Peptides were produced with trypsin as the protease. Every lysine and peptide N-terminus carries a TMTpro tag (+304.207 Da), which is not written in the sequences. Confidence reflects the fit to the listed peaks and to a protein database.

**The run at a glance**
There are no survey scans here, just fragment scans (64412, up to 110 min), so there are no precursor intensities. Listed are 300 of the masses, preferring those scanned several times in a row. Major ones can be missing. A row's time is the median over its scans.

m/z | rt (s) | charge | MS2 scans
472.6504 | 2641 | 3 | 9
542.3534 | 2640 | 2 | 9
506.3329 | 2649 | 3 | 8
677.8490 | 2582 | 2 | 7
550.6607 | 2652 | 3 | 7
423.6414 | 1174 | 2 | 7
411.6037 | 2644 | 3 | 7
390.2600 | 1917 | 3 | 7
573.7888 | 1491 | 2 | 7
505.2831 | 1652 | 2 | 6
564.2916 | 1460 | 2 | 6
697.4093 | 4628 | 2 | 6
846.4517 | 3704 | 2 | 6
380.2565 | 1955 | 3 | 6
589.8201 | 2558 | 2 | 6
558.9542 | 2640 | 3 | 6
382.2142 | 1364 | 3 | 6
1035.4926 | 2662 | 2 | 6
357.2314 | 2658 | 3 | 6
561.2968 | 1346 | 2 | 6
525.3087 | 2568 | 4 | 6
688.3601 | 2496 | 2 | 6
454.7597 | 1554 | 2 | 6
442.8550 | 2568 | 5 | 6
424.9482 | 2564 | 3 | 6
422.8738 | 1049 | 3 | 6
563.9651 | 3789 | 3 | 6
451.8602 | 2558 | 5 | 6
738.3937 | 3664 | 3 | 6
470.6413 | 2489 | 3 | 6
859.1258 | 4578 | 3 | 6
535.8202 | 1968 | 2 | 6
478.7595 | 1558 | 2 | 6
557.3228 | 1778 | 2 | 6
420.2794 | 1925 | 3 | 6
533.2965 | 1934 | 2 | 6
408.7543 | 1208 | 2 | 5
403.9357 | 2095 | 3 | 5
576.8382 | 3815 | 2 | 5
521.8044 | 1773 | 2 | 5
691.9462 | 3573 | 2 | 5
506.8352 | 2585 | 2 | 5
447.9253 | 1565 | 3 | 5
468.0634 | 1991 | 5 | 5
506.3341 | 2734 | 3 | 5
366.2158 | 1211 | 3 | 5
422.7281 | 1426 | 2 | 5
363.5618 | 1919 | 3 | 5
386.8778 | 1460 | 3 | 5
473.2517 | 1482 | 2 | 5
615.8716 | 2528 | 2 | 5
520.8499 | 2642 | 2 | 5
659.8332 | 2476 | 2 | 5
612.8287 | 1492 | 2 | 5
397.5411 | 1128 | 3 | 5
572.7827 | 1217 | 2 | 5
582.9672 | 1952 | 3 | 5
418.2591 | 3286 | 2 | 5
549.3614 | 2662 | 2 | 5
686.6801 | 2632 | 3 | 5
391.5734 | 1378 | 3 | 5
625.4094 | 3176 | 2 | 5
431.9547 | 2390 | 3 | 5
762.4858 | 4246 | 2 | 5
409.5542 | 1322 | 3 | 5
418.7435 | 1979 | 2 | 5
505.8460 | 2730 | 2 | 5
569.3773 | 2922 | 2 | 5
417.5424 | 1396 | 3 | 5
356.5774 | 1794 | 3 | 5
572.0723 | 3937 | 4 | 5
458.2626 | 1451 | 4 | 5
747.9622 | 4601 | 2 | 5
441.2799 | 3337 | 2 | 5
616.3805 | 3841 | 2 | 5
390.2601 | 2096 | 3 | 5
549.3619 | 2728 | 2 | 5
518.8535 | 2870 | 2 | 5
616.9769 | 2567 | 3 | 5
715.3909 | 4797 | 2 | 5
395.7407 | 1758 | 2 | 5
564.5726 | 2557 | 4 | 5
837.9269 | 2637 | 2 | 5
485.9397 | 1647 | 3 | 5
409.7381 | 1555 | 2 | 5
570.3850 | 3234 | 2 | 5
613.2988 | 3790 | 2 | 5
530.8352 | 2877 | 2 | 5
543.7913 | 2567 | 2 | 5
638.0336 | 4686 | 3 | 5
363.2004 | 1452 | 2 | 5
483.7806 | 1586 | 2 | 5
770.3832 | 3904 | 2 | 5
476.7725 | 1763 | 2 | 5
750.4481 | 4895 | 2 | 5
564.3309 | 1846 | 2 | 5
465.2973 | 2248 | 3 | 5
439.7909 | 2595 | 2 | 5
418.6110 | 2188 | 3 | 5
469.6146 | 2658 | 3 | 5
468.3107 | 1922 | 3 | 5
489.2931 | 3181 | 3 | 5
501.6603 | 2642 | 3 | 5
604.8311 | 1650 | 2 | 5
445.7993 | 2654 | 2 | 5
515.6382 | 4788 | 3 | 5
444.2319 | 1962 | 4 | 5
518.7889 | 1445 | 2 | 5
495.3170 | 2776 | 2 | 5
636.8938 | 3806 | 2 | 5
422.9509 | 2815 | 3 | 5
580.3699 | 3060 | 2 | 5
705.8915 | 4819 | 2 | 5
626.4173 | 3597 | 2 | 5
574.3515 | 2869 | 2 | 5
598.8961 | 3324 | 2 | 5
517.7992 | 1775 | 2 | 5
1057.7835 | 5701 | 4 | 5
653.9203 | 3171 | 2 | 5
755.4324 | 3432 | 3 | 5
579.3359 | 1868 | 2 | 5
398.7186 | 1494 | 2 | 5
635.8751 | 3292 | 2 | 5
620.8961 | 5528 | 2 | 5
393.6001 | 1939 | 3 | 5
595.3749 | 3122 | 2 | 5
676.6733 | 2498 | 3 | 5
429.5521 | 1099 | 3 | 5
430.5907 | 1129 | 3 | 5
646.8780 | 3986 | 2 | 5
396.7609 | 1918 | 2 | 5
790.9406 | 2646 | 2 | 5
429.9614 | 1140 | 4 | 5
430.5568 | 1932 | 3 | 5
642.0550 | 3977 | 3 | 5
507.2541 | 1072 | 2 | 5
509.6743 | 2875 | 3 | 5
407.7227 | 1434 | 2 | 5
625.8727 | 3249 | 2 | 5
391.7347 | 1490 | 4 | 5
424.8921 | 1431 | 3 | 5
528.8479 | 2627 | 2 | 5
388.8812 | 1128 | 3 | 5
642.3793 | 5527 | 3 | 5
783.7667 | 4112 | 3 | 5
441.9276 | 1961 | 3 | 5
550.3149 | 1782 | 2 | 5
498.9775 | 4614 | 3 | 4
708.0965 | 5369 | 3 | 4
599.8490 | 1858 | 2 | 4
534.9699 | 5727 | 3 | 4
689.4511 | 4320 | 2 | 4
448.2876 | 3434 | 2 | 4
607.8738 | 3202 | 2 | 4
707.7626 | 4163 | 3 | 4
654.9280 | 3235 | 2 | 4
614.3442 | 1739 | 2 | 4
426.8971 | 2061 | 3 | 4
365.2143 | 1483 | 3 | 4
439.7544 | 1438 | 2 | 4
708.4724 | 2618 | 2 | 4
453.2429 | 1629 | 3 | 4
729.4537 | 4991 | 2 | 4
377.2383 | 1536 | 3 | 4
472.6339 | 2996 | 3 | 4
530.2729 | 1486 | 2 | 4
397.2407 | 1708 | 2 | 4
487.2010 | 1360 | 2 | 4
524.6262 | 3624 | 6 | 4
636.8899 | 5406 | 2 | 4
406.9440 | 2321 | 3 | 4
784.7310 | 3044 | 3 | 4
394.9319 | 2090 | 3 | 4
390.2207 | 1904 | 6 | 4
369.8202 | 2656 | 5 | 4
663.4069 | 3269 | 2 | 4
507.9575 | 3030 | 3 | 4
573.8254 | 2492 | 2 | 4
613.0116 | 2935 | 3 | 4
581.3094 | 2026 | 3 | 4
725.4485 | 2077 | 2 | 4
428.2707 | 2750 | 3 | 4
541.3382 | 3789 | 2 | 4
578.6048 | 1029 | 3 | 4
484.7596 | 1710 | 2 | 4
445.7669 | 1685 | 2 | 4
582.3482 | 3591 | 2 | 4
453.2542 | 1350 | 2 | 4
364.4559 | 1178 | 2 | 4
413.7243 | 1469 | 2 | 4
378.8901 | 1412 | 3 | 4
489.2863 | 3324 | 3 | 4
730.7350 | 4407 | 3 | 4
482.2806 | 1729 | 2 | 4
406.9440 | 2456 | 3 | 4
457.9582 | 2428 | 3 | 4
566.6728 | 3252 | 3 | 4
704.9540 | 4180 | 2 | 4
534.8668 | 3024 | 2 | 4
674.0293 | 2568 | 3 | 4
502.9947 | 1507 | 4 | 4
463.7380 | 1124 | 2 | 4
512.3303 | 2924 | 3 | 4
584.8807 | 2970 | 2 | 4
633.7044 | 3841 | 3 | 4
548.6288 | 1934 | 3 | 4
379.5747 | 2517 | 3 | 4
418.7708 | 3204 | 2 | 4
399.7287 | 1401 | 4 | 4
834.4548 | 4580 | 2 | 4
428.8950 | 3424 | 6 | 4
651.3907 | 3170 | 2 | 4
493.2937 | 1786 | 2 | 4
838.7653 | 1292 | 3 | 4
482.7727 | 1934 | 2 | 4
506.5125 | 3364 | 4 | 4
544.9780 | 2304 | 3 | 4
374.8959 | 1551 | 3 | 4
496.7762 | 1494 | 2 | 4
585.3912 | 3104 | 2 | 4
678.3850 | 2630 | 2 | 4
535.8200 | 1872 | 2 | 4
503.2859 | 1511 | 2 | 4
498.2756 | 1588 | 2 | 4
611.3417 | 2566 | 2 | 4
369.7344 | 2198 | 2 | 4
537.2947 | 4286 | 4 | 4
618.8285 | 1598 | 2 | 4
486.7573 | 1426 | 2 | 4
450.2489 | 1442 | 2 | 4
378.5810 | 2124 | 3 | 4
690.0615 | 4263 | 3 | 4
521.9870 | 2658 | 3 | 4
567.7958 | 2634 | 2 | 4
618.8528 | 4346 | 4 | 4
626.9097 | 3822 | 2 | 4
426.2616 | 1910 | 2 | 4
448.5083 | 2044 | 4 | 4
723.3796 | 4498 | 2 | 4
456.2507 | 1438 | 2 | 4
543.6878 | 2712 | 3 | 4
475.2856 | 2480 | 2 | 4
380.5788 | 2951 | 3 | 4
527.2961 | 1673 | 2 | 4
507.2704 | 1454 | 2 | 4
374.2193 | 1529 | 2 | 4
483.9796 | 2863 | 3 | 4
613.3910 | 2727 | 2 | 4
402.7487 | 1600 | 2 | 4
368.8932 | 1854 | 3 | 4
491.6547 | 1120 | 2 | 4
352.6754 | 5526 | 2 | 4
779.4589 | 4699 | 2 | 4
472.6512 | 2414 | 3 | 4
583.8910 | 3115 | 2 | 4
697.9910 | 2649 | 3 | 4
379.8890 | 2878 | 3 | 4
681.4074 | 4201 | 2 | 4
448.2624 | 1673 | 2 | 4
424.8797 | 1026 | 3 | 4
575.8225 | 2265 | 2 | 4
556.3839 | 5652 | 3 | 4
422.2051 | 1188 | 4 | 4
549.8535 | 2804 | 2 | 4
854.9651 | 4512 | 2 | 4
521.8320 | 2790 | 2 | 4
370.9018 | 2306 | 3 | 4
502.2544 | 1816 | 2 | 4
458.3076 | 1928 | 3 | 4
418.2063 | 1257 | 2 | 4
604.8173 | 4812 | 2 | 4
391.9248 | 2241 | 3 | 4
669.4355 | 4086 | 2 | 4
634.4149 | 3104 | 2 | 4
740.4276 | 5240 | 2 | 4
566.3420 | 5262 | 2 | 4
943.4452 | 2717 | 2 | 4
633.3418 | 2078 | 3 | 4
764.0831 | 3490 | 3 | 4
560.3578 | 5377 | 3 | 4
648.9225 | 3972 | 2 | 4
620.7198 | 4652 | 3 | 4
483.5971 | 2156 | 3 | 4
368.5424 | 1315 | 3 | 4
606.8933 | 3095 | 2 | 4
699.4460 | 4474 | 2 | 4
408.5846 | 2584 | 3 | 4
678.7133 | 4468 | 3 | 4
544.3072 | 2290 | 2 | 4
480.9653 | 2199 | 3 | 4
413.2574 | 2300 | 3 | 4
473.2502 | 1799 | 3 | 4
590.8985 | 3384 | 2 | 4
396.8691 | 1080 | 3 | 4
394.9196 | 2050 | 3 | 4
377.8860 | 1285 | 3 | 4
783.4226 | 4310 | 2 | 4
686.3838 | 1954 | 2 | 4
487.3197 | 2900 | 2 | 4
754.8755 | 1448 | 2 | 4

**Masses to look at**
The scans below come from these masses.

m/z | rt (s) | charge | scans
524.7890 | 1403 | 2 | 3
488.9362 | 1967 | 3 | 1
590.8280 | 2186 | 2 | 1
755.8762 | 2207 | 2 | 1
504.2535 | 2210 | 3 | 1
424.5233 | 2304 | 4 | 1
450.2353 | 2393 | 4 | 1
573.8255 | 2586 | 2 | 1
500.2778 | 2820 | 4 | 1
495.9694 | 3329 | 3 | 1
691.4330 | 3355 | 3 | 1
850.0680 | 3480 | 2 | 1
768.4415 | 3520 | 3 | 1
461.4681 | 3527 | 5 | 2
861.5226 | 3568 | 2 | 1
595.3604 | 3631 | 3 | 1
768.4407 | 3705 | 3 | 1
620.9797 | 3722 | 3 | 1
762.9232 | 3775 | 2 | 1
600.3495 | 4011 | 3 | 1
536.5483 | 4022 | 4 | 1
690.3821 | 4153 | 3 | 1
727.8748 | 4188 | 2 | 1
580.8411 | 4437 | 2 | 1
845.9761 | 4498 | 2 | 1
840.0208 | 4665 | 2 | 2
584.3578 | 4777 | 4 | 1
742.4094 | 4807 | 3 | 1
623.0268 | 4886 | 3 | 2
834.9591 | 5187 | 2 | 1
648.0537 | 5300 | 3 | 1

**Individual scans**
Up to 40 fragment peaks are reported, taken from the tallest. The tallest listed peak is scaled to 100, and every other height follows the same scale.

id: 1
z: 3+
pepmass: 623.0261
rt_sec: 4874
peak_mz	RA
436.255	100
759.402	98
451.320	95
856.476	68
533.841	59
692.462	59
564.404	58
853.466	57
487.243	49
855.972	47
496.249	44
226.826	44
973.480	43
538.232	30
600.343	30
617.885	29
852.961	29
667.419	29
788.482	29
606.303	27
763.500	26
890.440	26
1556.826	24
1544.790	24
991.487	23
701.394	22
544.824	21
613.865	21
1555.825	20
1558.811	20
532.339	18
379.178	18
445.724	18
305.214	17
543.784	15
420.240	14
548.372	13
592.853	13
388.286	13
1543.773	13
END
Peak identities:
- 305.214: whole tag
- 436.255: b(1)
- 451.320: y(1)
- 564.404: y(2)
- 692.462: y(4)
- 759.402: b(4)
- 763.500: y(5)
- 890.440: b(5)
- 973.480: b(6)-18
- 991.487: b(6)
Matches:
1. MPPEMTLAGAIK (0.99)

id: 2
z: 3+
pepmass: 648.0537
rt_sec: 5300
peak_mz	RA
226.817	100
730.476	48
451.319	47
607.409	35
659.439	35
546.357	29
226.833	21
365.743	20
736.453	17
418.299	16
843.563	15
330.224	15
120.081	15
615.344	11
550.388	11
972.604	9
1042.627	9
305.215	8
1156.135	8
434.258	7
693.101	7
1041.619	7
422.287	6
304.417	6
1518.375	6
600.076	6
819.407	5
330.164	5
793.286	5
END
Peak identities:
- 120.081: imm F
- 305.215: whole tag
- 330.164: internal-LES
- 418.299: b(1)
- 451.319: y(1)
- 546.357: b(2)
- 550.388: y(2)
- 607.409: y(3)
- 659.439: b(3)
- 730.476: b(4)
- 736.453: y(4)
- 843.563: b(5)
- 972.604: b(6)
- 1041.619: b(7)-18
- 1042.627: b(7)-18 M+1
Matches:
1. IQIALESFEGVK (0.99)

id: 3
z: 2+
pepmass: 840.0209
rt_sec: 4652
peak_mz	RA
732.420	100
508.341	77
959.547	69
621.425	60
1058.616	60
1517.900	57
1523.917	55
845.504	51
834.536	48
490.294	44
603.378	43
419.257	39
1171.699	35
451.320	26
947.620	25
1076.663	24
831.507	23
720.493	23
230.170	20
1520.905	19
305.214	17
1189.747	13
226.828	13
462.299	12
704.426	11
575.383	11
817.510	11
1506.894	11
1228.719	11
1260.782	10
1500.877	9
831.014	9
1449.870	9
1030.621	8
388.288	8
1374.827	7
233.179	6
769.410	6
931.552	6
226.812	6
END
Peak identities:
- 305.214: whole tag
- 419.257: b(1)
- 451.320: y(1)
- 462.299: a(2)
- 490.294: b(2)
- 508.341: y(2)
- 575.383: a(3)
- 603.378: b(3)
- 621.425: y(3)
- 704.426: a(4)
- 720.493: y(4)
- 732.420: b(4)
- 817.510: y(5)-17
- 831.014: precursor-18^2
- 831.507: precursor-17^2
- 834.536: y(5)
- 845.504: b(5)
- 931.552: a(6)
- 947.620: y(6)
- 959.547: b(6)
- 1030.621: a(7)
- 1058.616: b(7)
- 1076.663: y(7)
- 1171.699: b(8)
- 1189.747: y(8)
- 1228.719: b(9)
- 1260.782: y(9)
Matches:
1. NALEINVLGK (0.99)

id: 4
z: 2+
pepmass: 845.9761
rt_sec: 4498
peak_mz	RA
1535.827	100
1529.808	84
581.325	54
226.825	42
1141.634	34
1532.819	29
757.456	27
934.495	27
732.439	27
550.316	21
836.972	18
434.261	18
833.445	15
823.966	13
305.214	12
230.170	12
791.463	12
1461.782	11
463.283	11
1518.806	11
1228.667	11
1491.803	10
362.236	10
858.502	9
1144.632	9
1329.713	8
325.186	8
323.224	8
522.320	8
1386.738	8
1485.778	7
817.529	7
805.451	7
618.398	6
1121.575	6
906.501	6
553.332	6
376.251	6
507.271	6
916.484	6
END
Peak identities:
- 305.214: whole tag
- 362.236: b(1)
- 463.283: b(2)
- 522.320: a(3)
- 550.316: b(3)
- 757.456: y(7)
- 805.451: a(5)
- 833.445: b(5)
- 836.972: precursor-18^2
- 858.502: y(8)
- 906.501: a(6)
- 916.484: b(6)-18
- 934.495: b(6)
- 1141.634: y(10)
- 1144.632: b(8)
- 1228.667: y(11)
- 1329.713: y(12)
Matches:
1. GTSPWTPLITSAR (0.99)

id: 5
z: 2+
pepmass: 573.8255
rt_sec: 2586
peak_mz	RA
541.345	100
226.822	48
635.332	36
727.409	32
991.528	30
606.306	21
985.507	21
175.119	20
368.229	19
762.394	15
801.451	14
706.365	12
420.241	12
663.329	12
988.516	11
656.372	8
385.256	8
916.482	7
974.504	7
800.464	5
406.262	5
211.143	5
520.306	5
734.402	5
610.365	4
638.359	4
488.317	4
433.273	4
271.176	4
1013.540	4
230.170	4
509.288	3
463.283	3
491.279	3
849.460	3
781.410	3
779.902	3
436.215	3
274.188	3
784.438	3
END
Peak identities:
- 175.119: y(1)
- 211.143: internal-PL
- 271.176: y(5)^2
- 368.229: y(3)-17
- 385.256: y(3)
- 420.241: b(1)
- 463.283: a(2)
- 491.279: b(2)
- 541.345: y(5)
- 606.306: b(3)
- 635.332: a(4)
- 656.372: y(6)
- 663.329: b(4)
- 727.409: y(7)
- 734.402: a(5)
- 762.394: b(5)
Matches:
1. DAN[+0.9840]GVPLR (0.99)

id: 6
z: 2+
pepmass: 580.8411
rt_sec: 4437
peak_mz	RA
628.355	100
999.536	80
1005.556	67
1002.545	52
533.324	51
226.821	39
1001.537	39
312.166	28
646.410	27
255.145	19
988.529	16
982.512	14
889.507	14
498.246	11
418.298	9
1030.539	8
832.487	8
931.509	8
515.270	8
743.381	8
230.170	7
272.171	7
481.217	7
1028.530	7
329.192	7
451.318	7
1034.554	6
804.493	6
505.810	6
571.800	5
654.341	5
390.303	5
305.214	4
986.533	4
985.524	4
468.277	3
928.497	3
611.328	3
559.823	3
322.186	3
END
Peak identities:
- 255.145: y(2)-17
- 272.171: y(2)
- 305.214: whole tag
- 312.166: y(3)-17
- 329.192: y(3)
- 390.303: a(1)
- 418.298: b(1)
- 498.246: y(4)-17
- 515.270: y(4)
- 533.324: b(2)
- 611.328: y(5)-17
- 628.355: y(5)
- 646.410: b(3)
- 743.381: y(6)
- 804.493: a(4)
- 832.487: b(4)
- 889.507: b(5)
Matches:
1. LDIWGPR (0.80)
2. LDLWGPR (0.15)

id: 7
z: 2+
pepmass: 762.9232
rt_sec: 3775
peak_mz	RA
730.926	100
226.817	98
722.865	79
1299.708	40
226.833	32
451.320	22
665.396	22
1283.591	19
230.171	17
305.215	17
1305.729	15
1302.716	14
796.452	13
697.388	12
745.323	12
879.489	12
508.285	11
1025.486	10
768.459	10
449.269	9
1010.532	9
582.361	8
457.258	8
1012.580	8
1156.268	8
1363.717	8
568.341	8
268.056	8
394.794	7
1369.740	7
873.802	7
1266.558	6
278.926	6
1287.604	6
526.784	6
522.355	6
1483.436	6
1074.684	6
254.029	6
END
Peak identities:
- 305.215: whole tag
- 449.269: b(2)
- 451.320: y(1)
- 568.341: a(3)
- 582.361: y(2)
- 665.396: y(3)-64
- 697.388: b(4)
- 730.926: precursor-64^2
- 768.459: a(5)
- 796.452: b(5)
- 879.489: b(6)-64
- 1010.532: b(7)-64
- 1012.580: y(6)-64
Matches:
1. SGFTVM[+15.9949]MK (0.85)

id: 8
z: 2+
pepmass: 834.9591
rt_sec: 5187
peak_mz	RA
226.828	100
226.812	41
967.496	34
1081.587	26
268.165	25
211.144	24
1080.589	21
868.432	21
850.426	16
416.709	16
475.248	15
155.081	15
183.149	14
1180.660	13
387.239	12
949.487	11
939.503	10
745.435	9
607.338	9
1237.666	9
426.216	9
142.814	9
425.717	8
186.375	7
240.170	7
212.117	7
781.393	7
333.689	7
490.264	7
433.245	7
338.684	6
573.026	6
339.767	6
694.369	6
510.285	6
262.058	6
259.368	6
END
Peak identities:
- 268.165: internal-GPL
- 433.245: y(4)
- 490.264: y(5)
- 607.338: b(3)
- 694.369: b(4)
- 781.393: b(5)
- 850.426: b(6)-18
- 868.432: b(6)
- 939.503: a(7)
- 949.487: b(7)-18
- 967.496: b(7)
- 1080.589: b(8)
- 1081.587: b(8) M+1
Matches:
1. TNSSSSVLVGPLFG (0.99)

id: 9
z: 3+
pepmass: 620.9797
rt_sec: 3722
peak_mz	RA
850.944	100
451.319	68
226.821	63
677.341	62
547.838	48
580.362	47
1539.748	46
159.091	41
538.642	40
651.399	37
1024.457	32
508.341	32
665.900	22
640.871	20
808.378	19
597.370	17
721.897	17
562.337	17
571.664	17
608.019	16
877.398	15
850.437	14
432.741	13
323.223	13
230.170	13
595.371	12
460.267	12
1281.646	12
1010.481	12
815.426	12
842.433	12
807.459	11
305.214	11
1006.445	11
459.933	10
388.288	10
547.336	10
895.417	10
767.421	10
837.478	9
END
Peak identities:
- 159.091: imm W
- 305.214: whole tag
- 451.319: y(1)
- 580.362: y(2)
- 651.399: y(3)
- 677.341: b(4)
- 808.378: b(5)
- 837.478: y(4)
- 877.398: b(6)-18
- 895.417: b(6)
- 1006.445: b(7)-18
- 1024.457: b(7)
Matches:
1. GDAEMSEWAEK (0.99)

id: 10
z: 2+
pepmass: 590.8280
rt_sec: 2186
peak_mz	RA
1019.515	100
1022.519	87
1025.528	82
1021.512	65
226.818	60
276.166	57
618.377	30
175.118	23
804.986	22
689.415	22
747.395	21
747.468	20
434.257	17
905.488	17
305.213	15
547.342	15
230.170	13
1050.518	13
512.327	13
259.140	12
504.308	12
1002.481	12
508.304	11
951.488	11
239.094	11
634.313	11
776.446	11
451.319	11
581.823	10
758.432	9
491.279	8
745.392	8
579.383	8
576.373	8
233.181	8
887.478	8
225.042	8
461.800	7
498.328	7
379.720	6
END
Peak identities:
- 175.118: y(1)
- 259.140: y(2)-17
- 276.166: y(2)
- 305.213: whole tag
- 434.257: b(1)
- 547.342: b(2)
- 581.823: precursor-18^2
- 618.377: b(3)
- 634.313: y(6)
- 689.415: b(4)
- 747.395: y(7)
- 758.432: b(5)-18
- 776.446: b(5)
- 887.478: b(6)-18
- 905.488: b(6)
Matches:
1. ELAASETR (0.99)

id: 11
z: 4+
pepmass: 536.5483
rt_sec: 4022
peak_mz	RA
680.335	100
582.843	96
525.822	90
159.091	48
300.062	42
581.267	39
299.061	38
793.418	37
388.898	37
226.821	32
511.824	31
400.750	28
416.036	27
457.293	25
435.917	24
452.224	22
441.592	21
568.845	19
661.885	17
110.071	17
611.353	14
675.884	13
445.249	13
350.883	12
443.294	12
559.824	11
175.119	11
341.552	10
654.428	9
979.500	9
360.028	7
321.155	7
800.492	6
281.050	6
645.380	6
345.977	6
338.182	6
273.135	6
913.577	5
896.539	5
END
Peak identities:
- 110.071: imm H
- 159.091: imm W
- 175.119: y(1)
- 321.155: y(2)-17
- 338.182: y(2)
- 350.883: b(6)^3
- 388.898: b(7)^3
- 400.750: b(4)^2
- 452.224: y(3)
- 457.293: b(5)^2
- 525.822: b(6)^2
- 581.267: y(4)
- 582.843: b(7)^2
- 654.428: b(3)-17
- 675.884: b(8)^2
- 680.335: y(5)
- 793.418: y(6)
- 800.492: b(4)
- 913.577: b(5)
- 979.500: y(7)
Matches:
1. LRPEIHNWIVENYR (0.99)

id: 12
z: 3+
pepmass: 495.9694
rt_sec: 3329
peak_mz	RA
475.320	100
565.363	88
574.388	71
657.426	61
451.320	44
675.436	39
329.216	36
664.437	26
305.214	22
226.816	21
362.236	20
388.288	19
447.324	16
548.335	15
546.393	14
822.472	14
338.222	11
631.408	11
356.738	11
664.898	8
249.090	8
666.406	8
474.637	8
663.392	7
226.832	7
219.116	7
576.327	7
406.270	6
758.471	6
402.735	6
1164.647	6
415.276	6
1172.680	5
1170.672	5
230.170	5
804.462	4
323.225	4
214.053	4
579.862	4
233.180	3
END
Peak identities:
- 249.090: internal-TM[+15.9949]
- 305.214: whole tag
- 362.236: b(1)
- 447.324: a(2)
- 451.320: y(1)
- 474.637: precursor-64^3
- 475.320: b(2)
- 546.393: a(3)
- 548.335: y(2)-17
- 565.363: y(2)
- 574.388: b(3)
- 657.426: b(4)-18
- 664.437: y(3)
- 675.436: b(4)
- 758.471: b(5)-64
- 804.462: b(5)-18
- 822.472: b(5)
Matches:
1. GLVTM[+15.9949]VNK (0.99)

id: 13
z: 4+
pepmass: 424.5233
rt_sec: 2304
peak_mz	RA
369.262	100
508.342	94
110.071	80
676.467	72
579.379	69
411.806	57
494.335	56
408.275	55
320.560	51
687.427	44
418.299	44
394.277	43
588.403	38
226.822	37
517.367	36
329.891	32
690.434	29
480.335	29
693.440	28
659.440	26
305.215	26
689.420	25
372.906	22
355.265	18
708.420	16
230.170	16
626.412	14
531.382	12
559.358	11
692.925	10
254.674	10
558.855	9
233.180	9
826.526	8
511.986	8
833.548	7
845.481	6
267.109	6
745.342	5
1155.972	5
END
Peak identities:
- 110.071: imm H
- 254.674: y(2)^2
- 305.215: whole tag
- 329.891: b(3)^3
- 369.262: b(1)^2
- 372.906: b(4)^3
- 494.335: b(3)^2
- 508.342: y(2)
- 558.855: b(4)^2
- 559.358: b(4)^2 M+1
- 579.379: y(3)
- 708.420: y(4)
- 845.481: y(5)
Matches:
1. KLHEAGK (0.98)

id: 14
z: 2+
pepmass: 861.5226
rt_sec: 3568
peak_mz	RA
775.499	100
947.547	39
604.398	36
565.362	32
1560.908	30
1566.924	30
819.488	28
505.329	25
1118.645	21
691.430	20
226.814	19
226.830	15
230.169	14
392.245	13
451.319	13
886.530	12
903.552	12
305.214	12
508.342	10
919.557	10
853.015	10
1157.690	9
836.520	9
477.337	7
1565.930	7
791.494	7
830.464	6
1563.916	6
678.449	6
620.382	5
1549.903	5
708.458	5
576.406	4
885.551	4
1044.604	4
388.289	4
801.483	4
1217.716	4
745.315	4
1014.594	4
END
Peak identities:
- 305.214: whole tag
- 392.245: b(1)
- 451.319: y(1)
- 477.337: a(2)
- 505.329: b(2)
- 508.342: y(2)
- 565.362: y(3)
- 576.406: a(3)
- 604.398: b(3)
- 678.449: y(4)
- 691.430: b(4)
- 775.499: y(5)
- 791.494: a(5)
- 801.483: b(5)-18
- 819.488: b(5)
- 853.015: precursor-17^2
- 886.530: y(6)-17
- 903.552: y(6)
- 919.557: a(6)
- 947.547: b(6)
- 1014.594: y(7)-17
- 1044.604: b(7)
- 1118.645: y(8)
- 1157.690: b(8)
- 1217.716: y(9)
Matches:
1. SLVSQQPLGGK (0.99)

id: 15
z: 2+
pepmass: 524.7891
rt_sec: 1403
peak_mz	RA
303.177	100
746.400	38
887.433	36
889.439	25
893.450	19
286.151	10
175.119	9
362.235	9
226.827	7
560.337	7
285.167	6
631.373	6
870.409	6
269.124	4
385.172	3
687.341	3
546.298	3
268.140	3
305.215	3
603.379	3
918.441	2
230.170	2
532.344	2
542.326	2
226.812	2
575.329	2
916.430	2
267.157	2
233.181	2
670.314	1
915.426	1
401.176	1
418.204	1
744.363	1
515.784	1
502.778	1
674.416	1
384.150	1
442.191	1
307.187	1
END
Peak identities:
- 175.119: y(1)
- 285.167: y(2)-18
- 286.151: y(2)-17
- 303.177: y(2)
- 305.215: whole tag
- 362.235: b(1)
- 385.172: internal-PTAD
- 401.176: y(3)-17
- 418.204: y(3)
- 515.784: precursor-18^2
- 532.344: a(3)
- 542.326: b(3)-18
- 560.337: b(3)
- 603.379: a(4)
- 631.373: b(4)
- 670.314: y(6)-17
- 687.341: y(6)
- 746.400: b(5)
Matches:
1. GPTADQR (0.99)

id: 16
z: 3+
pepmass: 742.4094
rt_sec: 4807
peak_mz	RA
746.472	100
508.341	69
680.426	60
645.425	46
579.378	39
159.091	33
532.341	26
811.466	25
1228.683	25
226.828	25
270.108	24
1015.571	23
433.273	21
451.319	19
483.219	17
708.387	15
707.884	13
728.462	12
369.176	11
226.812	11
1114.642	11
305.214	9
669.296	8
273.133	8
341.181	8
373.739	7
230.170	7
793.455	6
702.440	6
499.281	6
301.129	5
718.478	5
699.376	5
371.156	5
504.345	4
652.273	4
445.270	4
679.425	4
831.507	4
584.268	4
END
Peak identities:
- 159.091: imm W
- 270.108: internal-PGD
- 273.133: internal-NW-28
- 301.129: internal-NW
- 305.214: whole tag
- 369.176: internal-PGDV
- 371.156: internal-TPGD
- 433.273: b(1)
- 451.319: y(1)
- 483.219: internal-PGDVN
- 499.281: y(6)^2
- 504.345: a(2)
- 508.341: y(2)
- 532.341: b(2)
- 579.378: y(3)
- 645.425: b(3)
- 669.296: internal-PGDVNW
- 680.426: y(4)
- 718.478: a(4)
- 728.462: b(4)-18
- 746.472: b(4)
- 793.455: y(5)-18
- 811.466: y(5)
- 1015.571: b(7)
- 1114.642: b(8)
- 1228.683: b(9)
Matches:
1. QVLTPGDVNWMTAGK (0.99)

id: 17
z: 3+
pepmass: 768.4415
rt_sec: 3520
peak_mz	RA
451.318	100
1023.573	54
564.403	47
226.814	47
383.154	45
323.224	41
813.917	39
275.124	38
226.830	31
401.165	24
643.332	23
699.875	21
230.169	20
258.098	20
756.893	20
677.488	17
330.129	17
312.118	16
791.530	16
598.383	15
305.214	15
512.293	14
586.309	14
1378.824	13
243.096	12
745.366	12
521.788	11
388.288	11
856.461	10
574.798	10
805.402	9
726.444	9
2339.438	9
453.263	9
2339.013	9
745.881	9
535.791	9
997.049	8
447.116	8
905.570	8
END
Peak identities:
- 305.214: whole tag
- 451.318: y(1)
- 535.791: b(6)^2
- 564.403: y(2)
- 586.309: b(7)^2
- 643.332: b(8)^2
- 677.488: y(3)
- 699.875: b(9)^2
- 756.893: b(10)^2
- 791.530: y(4)
- 805.402: b(11)-17^2
- 813.917: b(11)^2
- 905.570: y(5)
Matches:
1. HHQTYVTNLNNLIK (0.99)

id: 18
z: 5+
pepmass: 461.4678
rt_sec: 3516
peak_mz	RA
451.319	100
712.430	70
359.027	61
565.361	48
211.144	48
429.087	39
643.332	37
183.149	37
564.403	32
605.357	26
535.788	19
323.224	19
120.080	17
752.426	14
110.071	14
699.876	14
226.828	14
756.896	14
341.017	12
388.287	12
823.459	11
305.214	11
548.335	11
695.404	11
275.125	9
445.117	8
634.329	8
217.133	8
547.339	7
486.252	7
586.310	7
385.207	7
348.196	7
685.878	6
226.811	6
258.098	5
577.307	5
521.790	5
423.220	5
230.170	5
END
Same neutral mass as scan 17, in a different charge state and at about the same time. Recurring here: scan 17's b(6)^2, b(7)^2, b(8)^2, b(9)^2, b(10)^2, y(1) and y(2).
Peak identities:
- 110.071: imm H
- 305.214: whole tag
- 451.319: y(1)
- 486.252: b(5)^2
- 535.788: b(6)^2
- 564.403: y(2)
- 577.307: b(7)-18^2
- 586.310: b(7)^2
- 634.329: b(8)-18^2
- 643.332: b(8)^2
- 699.876: b(9)^2
- 756.896: b(10)^2
Matches:
1. HHQTYVTNLNNLIK (0.99)

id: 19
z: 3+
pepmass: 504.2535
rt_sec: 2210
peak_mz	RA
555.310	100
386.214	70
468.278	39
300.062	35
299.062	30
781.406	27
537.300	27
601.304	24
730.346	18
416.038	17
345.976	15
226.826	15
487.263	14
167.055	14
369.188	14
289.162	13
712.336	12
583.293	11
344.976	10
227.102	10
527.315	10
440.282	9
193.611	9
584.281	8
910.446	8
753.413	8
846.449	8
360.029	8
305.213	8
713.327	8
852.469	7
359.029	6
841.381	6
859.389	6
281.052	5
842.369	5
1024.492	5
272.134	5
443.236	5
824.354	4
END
Peak identities:
- 193.611: y(4)^2
- 227.102: internal-PE
- 272.134: y(3)-17
- 289.162: y(3)
- 305.213: whole tag
- 369.188: y(4)-17
- 386.214: y(4)
- 440.282: a(1)
- 468.278: b(1)
- 487.263: y(5)
- 527.315: a(2)
- 537.300: b(2)-18
- 555.310: b(2)
- 583.293: y(6)-18
- 584.281: y(6)-17
- 601.304: y(6)
- 712.336: y(7)-18
- 713.327: y(7)-17
- 730.346: y(7)
- 753.413: a(4)
- 781.406: b(4)
- 841.381: y(8)-18
- 842.369: y(8)-17
- 859.389: y(8)
- 910.446: b(5)
- 1024.492: b(6)
Matches:
1. YSPEENTPGGR (0.99)

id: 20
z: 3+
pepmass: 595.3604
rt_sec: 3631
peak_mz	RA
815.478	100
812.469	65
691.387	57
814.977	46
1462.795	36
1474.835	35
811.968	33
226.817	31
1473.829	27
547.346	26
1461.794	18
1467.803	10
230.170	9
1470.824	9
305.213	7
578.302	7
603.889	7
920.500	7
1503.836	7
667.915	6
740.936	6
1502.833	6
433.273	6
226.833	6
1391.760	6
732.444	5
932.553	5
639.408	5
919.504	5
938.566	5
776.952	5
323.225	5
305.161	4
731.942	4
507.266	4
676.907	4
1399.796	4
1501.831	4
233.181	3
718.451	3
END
Peak identities:
- 305.161: y(2)-17
- 305.213: whole tag
- 433.273: b(1)
- 507.266: y(4)
- 547.346: b(4)^2
- 578.302: y(5)
- 603.889: b(5)^2
- 639.408: b(6)^2
- 667.915: b(7)^2
- 691.387: y(6)
- 731.942: b(8)^2
- 732.444: b(8)^2 M+1
- 919.504: y(8)
Matches:
1. QKIDLAGQFR (0.99)

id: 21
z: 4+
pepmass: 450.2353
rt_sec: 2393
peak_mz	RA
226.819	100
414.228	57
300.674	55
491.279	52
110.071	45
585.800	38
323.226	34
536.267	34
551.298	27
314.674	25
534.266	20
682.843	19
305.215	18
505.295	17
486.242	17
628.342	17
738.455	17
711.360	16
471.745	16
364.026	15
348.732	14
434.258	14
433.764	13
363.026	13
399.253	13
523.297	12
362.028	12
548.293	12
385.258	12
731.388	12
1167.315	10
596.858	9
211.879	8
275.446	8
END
Peak identities:
- 110.071: imm H
- 305.215: whole tag
- 314.674: b(3)^2
- 414.228: y(6)^2
- 434.258: b(1)
- 471.745: y(7)^2
- 486.242: b(6)^2
- 491.279: b(2)
- 536.267: y(8)^2
- 548.293: y(4)-17
- 585.800: y(9)^2
- 628.342: b(3)
- 682.843: y(11)^2
- 711.360: y(5)-17
Matches:
1. EGHVEDVYAYRR (0.99)

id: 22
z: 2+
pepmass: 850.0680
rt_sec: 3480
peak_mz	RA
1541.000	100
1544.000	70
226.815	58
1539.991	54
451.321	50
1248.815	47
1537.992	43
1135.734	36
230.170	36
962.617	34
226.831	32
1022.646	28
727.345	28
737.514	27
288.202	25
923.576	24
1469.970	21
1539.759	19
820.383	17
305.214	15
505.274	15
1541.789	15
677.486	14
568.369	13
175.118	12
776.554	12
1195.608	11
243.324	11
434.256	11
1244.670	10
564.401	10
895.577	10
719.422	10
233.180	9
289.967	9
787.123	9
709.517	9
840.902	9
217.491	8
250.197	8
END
Peak identities:
- 305.214: whole tag
- 451.321: y(1)
- 564.401: y(2)
- 568.369: b(5)^2
- 677.486: y(3)
- 709.517: a(1)
- 737.514: b(1)
- 776.554: y(4)
- 895.577: a(3)
- 923.576: b(3)
- 962.617: y(6)
- 1022.646: b(4)
- 1135.734: b(5)
- 1248.815: b(6)
Matches:
1. KGEVLIK (0.95)

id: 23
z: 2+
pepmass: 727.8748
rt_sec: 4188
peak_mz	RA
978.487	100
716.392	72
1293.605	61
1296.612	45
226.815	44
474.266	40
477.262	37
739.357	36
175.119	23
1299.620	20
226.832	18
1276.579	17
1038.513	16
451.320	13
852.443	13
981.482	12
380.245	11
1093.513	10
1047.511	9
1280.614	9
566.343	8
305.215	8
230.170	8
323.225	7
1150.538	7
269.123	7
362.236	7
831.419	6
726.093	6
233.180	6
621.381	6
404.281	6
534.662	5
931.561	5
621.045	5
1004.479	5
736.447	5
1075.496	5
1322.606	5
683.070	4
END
Peak identities:
- 175.119: y(1)
- 305.215: whole tag
- 362.236: b(1)
- 474.266: y(4)
- 477.262: b(2)
- 716.392: y(6)
- 739.357: b(4)
- 831.419: y(7)
- 852.443: b(5)
- 978.487: y(8)
- 981.482: b(6)
- 1038.513: b(7)
- 1075.496: y(9)-18
- 1093.513: y(9)
Matches:
1. GN[+0.9840]FDLEGLER (0.99)

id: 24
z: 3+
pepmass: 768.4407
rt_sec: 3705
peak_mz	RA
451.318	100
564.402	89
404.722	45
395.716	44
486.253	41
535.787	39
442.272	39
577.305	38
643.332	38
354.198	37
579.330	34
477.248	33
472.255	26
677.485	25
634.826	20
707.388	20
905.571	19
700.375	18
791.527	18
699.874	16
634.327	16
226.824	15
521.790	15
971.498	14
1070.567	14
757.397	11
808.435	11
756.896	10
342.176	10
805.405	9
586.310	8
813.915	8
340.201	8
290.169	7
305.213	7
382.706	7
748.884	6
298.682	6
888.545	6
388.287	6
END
Same neutral mass as scan 18, at another charge, but 3 min later. Shared peaks include that scan's b(5)^2, b(6)^2, b(7)^2, b(8)^2, b(9)^2, b(10)^2, y(1) and y(2).
Peak identities:
- 290.169: b(2)^2
- 305.213: whole tag
- 342.176: internal-NLN
- 354.198: b(3)^2
- 395.716: b(4)-18^2
- 404.722: b(4)^2
- 442.272: b(1)
- 451.318: y(1)
- 477.248: b(5)-18^2
- 486.253: b(5)^2
- 535.787: b(6)^2
- 564.402: y(2)
- 577.305: b(7)-18^2
- 579.330: b(2)
- 586.310: b(7)^2
- 634.327: b(8)-18^2
- 634.826: b(8)-18^2 M+1
- 643.332: b(8)^2
- 677.485: y(3)
- 699.874: b(9)^2
- 700.375: b(9)^2 M+1
- 707.388: b(3)
- 756.896: b(10)^2
- 757.397: b(10)^2 M+1
- 791.527: y(4)
- 805.405: b(11)-17^2
- 808.435: b(4)
- 813.915: b(11)^2
- 888.545: y(5)-17
- 905.571: y(5)
- 971.498: b(5)
- 1070.567: b(6)
Matches:
1. HHQTYVTNLNNLIK (0.99)

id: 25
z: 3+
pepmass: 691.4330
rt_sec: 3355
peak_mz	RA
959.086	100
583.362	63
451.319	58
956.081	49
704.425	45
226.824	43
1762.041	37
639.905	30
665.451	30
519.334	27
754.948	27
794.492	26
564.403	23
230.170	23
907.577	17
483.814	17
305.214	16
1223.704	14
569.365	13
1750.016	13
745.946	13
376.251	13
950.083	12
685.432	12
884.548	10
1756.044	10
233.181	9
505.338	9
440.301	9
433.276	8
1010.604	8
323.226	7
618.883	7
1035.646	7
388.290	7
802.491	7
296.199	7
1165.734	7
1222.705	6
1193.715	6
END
Peak identities:
- 305.214: whole tag
- 376.251: b(1)
- 440.301: b(3)^2
- 451.319: y(1)
- 483.814: b(4)^2
- 519.334: b(5)^2
- 564.403: y(2)
- 583.362: b(6)^2
- 639.905: b(7)^2
- 665.451: y(3)
- 685.432: precursor-18^3
- 704.425: b(8)^2
- 745.946: b(9)-18^2
- 754.948: b(9)^2
- 794.492: y(4)
- 802.491: b(10)-18^2
- 907.577: y(5)
- 1193.715: y(8)
Matches:
1. AKASAQLETIK (0.99)

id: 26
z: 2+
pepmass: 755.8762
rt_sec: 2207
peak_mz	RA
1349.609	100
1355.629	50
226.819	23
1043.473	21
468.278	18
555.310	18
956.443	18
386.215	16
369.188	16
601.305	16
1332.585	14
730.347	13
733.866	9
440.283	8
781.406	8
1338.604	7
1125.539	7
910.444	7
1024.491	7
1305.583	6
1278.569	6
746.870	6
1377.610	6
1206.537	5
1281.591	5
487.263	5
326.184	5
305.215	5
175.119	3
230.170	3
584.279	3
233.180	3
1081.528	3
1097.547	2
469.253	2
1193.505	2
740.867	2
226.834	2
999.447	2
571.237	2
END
The same neutral mass as scan 19, at another charge and at about the same time. Shared peaks include scan 19's b(2), b(4), b(5), b(6), y(4), y(5), y(6) and y(7).
Peak identities:
- 175.119: y(1)
- 305.215: whole tag
- 369.188: y(4)-17
- 386.215: y(4)
- 440.283: a(1)
- 468.278: b(1)
- 469.253: y(5)-18
- 487.263: y(5)
- 555.310: b(2)
- 571.237: internal-PEENT
- 584.279: y(6)-17
- 601.305: y(6)
- 730.347: y(7)
- 746.870: precursor-18^2
- 781.406: b(4)
- 910.444: b(5)
- 956.443: y(9)
- 1024.491: b(6)
- 1043.473: y(10)
- 1097.547: a(7)
- 1125.539: b(7)
Matches:
1. YSPEENTPGGR (0.99)

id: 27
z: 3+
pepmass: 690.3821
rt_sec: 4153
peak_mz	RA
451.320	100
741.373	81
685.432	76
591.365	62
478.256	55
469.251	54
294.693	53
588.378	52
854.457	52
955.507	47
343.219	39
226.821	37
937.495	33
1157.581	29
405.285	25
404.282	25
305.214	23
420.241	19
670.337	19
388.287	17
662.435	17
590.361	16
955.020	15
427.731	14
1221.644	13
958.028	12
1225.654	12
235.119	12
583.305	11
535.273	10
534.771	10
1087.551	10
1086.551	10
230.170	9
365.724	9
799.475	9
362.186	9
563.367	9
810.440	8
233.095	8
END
Peak identities:
- 233.095: internal-TM
- 235.119: internal-PH
- 294.693: y(2)^2
- 305.214: whole tag
- 343.219: y(3)^2
- 420.241: b(1)
- 451.320: y(1)
- 583.305: b(2)
- 588.378: y(2)
- 670.337: b(3)
- 685.432: y(3)
- 741.373: b(4)
- 799.475: y(4)
- 854.457: b(5)
- 937.495: b(6)-18
- 955.507: b(6)
- 1086.551: b(7)
- 1087.551: b(7) M+1
- 1157.581: b(8)
Matches:
1. DYSAITMAINPHK (0.99)

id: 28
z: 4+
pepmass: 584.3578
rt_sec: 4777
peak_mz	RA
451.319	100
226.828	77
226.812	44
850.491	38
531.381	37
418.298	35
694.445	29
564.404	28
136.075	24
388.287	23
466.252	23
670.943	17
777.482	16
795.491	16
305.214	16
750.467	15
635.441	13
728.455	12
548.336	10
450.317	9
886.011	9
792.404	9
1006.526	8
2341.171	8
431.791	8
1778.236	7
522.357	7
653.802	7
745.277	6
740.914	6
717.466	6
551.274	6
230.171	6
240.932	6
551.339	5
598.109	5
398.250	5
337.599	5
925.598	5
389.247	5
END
Peak identities:
- 136.075: imm Y
- 305.214: whole tag
- 418.298: b(1)
- 451.319: y(1)
- 531.381: b(2)
- 548.336: internal-KD
- 564.404: y(2)
- 635.441: y(3)
- 670.943: b(6)^2
- 694.445: b(3)
- 728.455: b(7)^2
- 750.467: y(4)
- 777.482: b(4)-18
- 792.404: internal-KDED
- 795.491: b(4)
- 850.491: b(9)^2
- 886.011: b(10)^2
Matches:
1. IIYTLKDEDAIK (0.99)

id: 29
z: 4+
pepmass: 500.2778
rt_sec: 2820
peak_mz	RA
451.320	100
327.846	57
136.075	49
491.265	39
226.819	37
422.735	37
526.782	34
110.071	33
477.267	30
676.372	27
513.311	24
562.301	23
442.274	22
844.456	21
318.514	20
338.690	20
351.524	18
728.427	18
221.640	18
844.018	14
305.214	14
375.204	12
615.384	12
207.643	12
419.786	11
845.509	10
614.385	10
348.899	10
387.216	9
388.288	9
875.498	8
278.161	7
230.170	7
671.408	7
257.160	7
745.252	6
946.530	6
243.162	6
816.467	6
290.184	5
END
Peak identities:
- 110.071: imm H
- 136.075: imm Y
- 221.640: b(1)^2
- 257.160: b(2)^2
- 305.214: whole tag
- 327.846: b(6)^3
- 338.690: b(3)^2
- 351.524: b(7)^3
- 375.204: b(8)^3
- 387.216: b(4)^2
- 422.735: b(5)^2
- 442.274: b(1)
- 451.320: y(1)
- 491.265: b(6)^2
- 513.311: b(2)
- 526.782: b(7)^2
- 562.301: b(8)^2
- 614.385: y(2)
- 671.408: y(3)
- 676.372: b(3)
- 728.427: y(4)
- 816.467: a(5)
- 844.456: b(5)
- 875.498: y(5)
- 946.530: y(6)
Matches:
1. HAYPAHAAFGGYK (0.99)

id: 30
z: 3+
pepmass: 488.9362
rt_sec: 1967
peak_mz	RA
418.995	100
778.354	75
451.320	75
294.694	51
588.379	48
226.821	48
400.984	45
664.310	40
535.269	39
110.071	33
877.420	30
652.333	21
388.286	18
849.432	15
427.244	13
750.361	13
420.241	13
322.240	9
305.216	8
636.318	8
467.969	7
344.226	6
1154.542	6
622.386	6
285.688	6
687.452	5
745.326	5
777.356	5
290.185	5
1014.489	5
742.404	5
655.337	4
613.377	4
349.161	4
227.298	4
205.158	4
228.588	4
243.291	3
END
Peak identities:
- 110.071: imm H
- 294.694: y(2)^2
- 305.216: whole tag
- 344.226: y(3)^2
- 420.241: b(1)
- 451.320: y(1)
- 535.269: b(2)
- 588.379: y(2)
- 636.318: a(3)
- 664.310: b(3)
- 687.452: y(3)
- 750.361: a(4)
- 778.354: b(4)
- 849.432: a(5)
- 877.420: b(5)
- 1014.489: b(6)
Matches:
1. DDENVHK (0.99)

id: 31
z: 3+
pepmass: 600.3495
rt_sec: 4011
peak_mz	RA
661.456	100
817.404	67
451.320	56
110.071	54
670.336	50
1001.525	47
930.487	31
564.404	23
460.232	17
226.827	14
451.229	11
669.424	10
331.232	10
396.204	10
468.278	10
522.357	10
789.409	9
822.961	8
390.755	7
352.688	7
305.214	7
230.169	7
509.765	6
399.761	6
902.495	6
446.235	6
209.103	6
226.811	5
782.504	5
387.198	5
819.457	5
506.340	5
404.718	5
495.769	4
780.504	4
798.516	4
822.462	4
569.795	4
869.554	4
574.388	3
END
Peak identities:
- 110.071: imm H
- 209.103: internal-AH
- 305.214: whole tag
- 331.232: y(3)^2
- 399.761: y(4)^2
- 451.320: y(1)
- 468.278: b(1)
- 564.404: y(2)
- 569.795: b(7)^2
- 661.456: y(3)
- 670.336: b(3)
- 780.504: y(4)-18
- 789.409: a(4)
- 798.516: y(4)
- 817.404: b(4)
- 869.554: y(5)
- 902.495: a(5)
- 930.487: b(5)
- 1001.525: b(6)
Matches:
1. YSDFIAHPIK (0.99)

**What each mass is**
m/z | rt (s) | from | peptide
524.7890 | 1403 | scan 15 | GPTADQR
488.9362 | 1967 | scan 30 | DDENVHK
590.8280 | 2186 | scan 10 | ELAASETR
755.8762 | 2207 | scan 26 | YSPEENTPGGR
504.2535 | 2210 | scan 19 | YSPEENTPGGR
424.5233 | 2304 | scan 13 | KLHEAGK
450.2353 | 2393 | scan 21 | EGHVEDVYAYRR
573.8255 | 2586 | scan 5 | DAN[+0.9840]GVPLR
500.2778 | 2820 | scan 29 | HAYPAHAAFGGYK
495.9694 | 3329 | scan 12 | GLVTM[+15.9949]VNK
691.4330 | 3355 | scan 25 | AKASAQLETIK
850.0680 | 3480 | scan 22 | KGEVLIK
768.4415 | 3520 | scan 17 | HHQTYVTNLNNLIK
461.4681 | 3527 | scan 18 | HHQTYVTNLNNLIK
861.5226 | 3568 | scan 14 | SLVSQQPLGGK
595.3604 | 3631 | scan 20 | QKIDLAGQFR
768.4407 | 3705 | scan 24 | HHQTYVTNLNNLIK
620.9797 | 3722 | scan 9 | GDAEMSEWAEK
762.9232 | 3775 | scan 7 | SGFTVM[+15.9949]MK
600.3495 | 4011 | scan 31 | YSDFIAHPIK
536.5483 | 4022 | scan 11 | LRPEIHNWIVENYR
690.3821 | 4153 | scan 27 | DYSAITMAINPHK
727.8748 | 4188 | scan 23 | GN[+0.9840]FDLEGLER
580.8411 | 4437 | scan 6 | LDIWGPR (I or L uncertain)
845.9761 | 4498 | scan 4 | GTSPWTPLITSAR
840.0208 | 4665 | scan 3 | NALEINVLGK
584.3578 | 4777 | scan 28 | IIYTLKDEDAIK
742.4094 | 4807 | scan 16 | QVLTPGDVNWMTAGK
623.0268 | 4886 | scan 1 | MPPEMTLAGAIK
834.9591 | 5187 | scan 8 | TNSSSSVLVGPLFG
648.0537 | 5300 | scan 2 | IQIALESFEGVK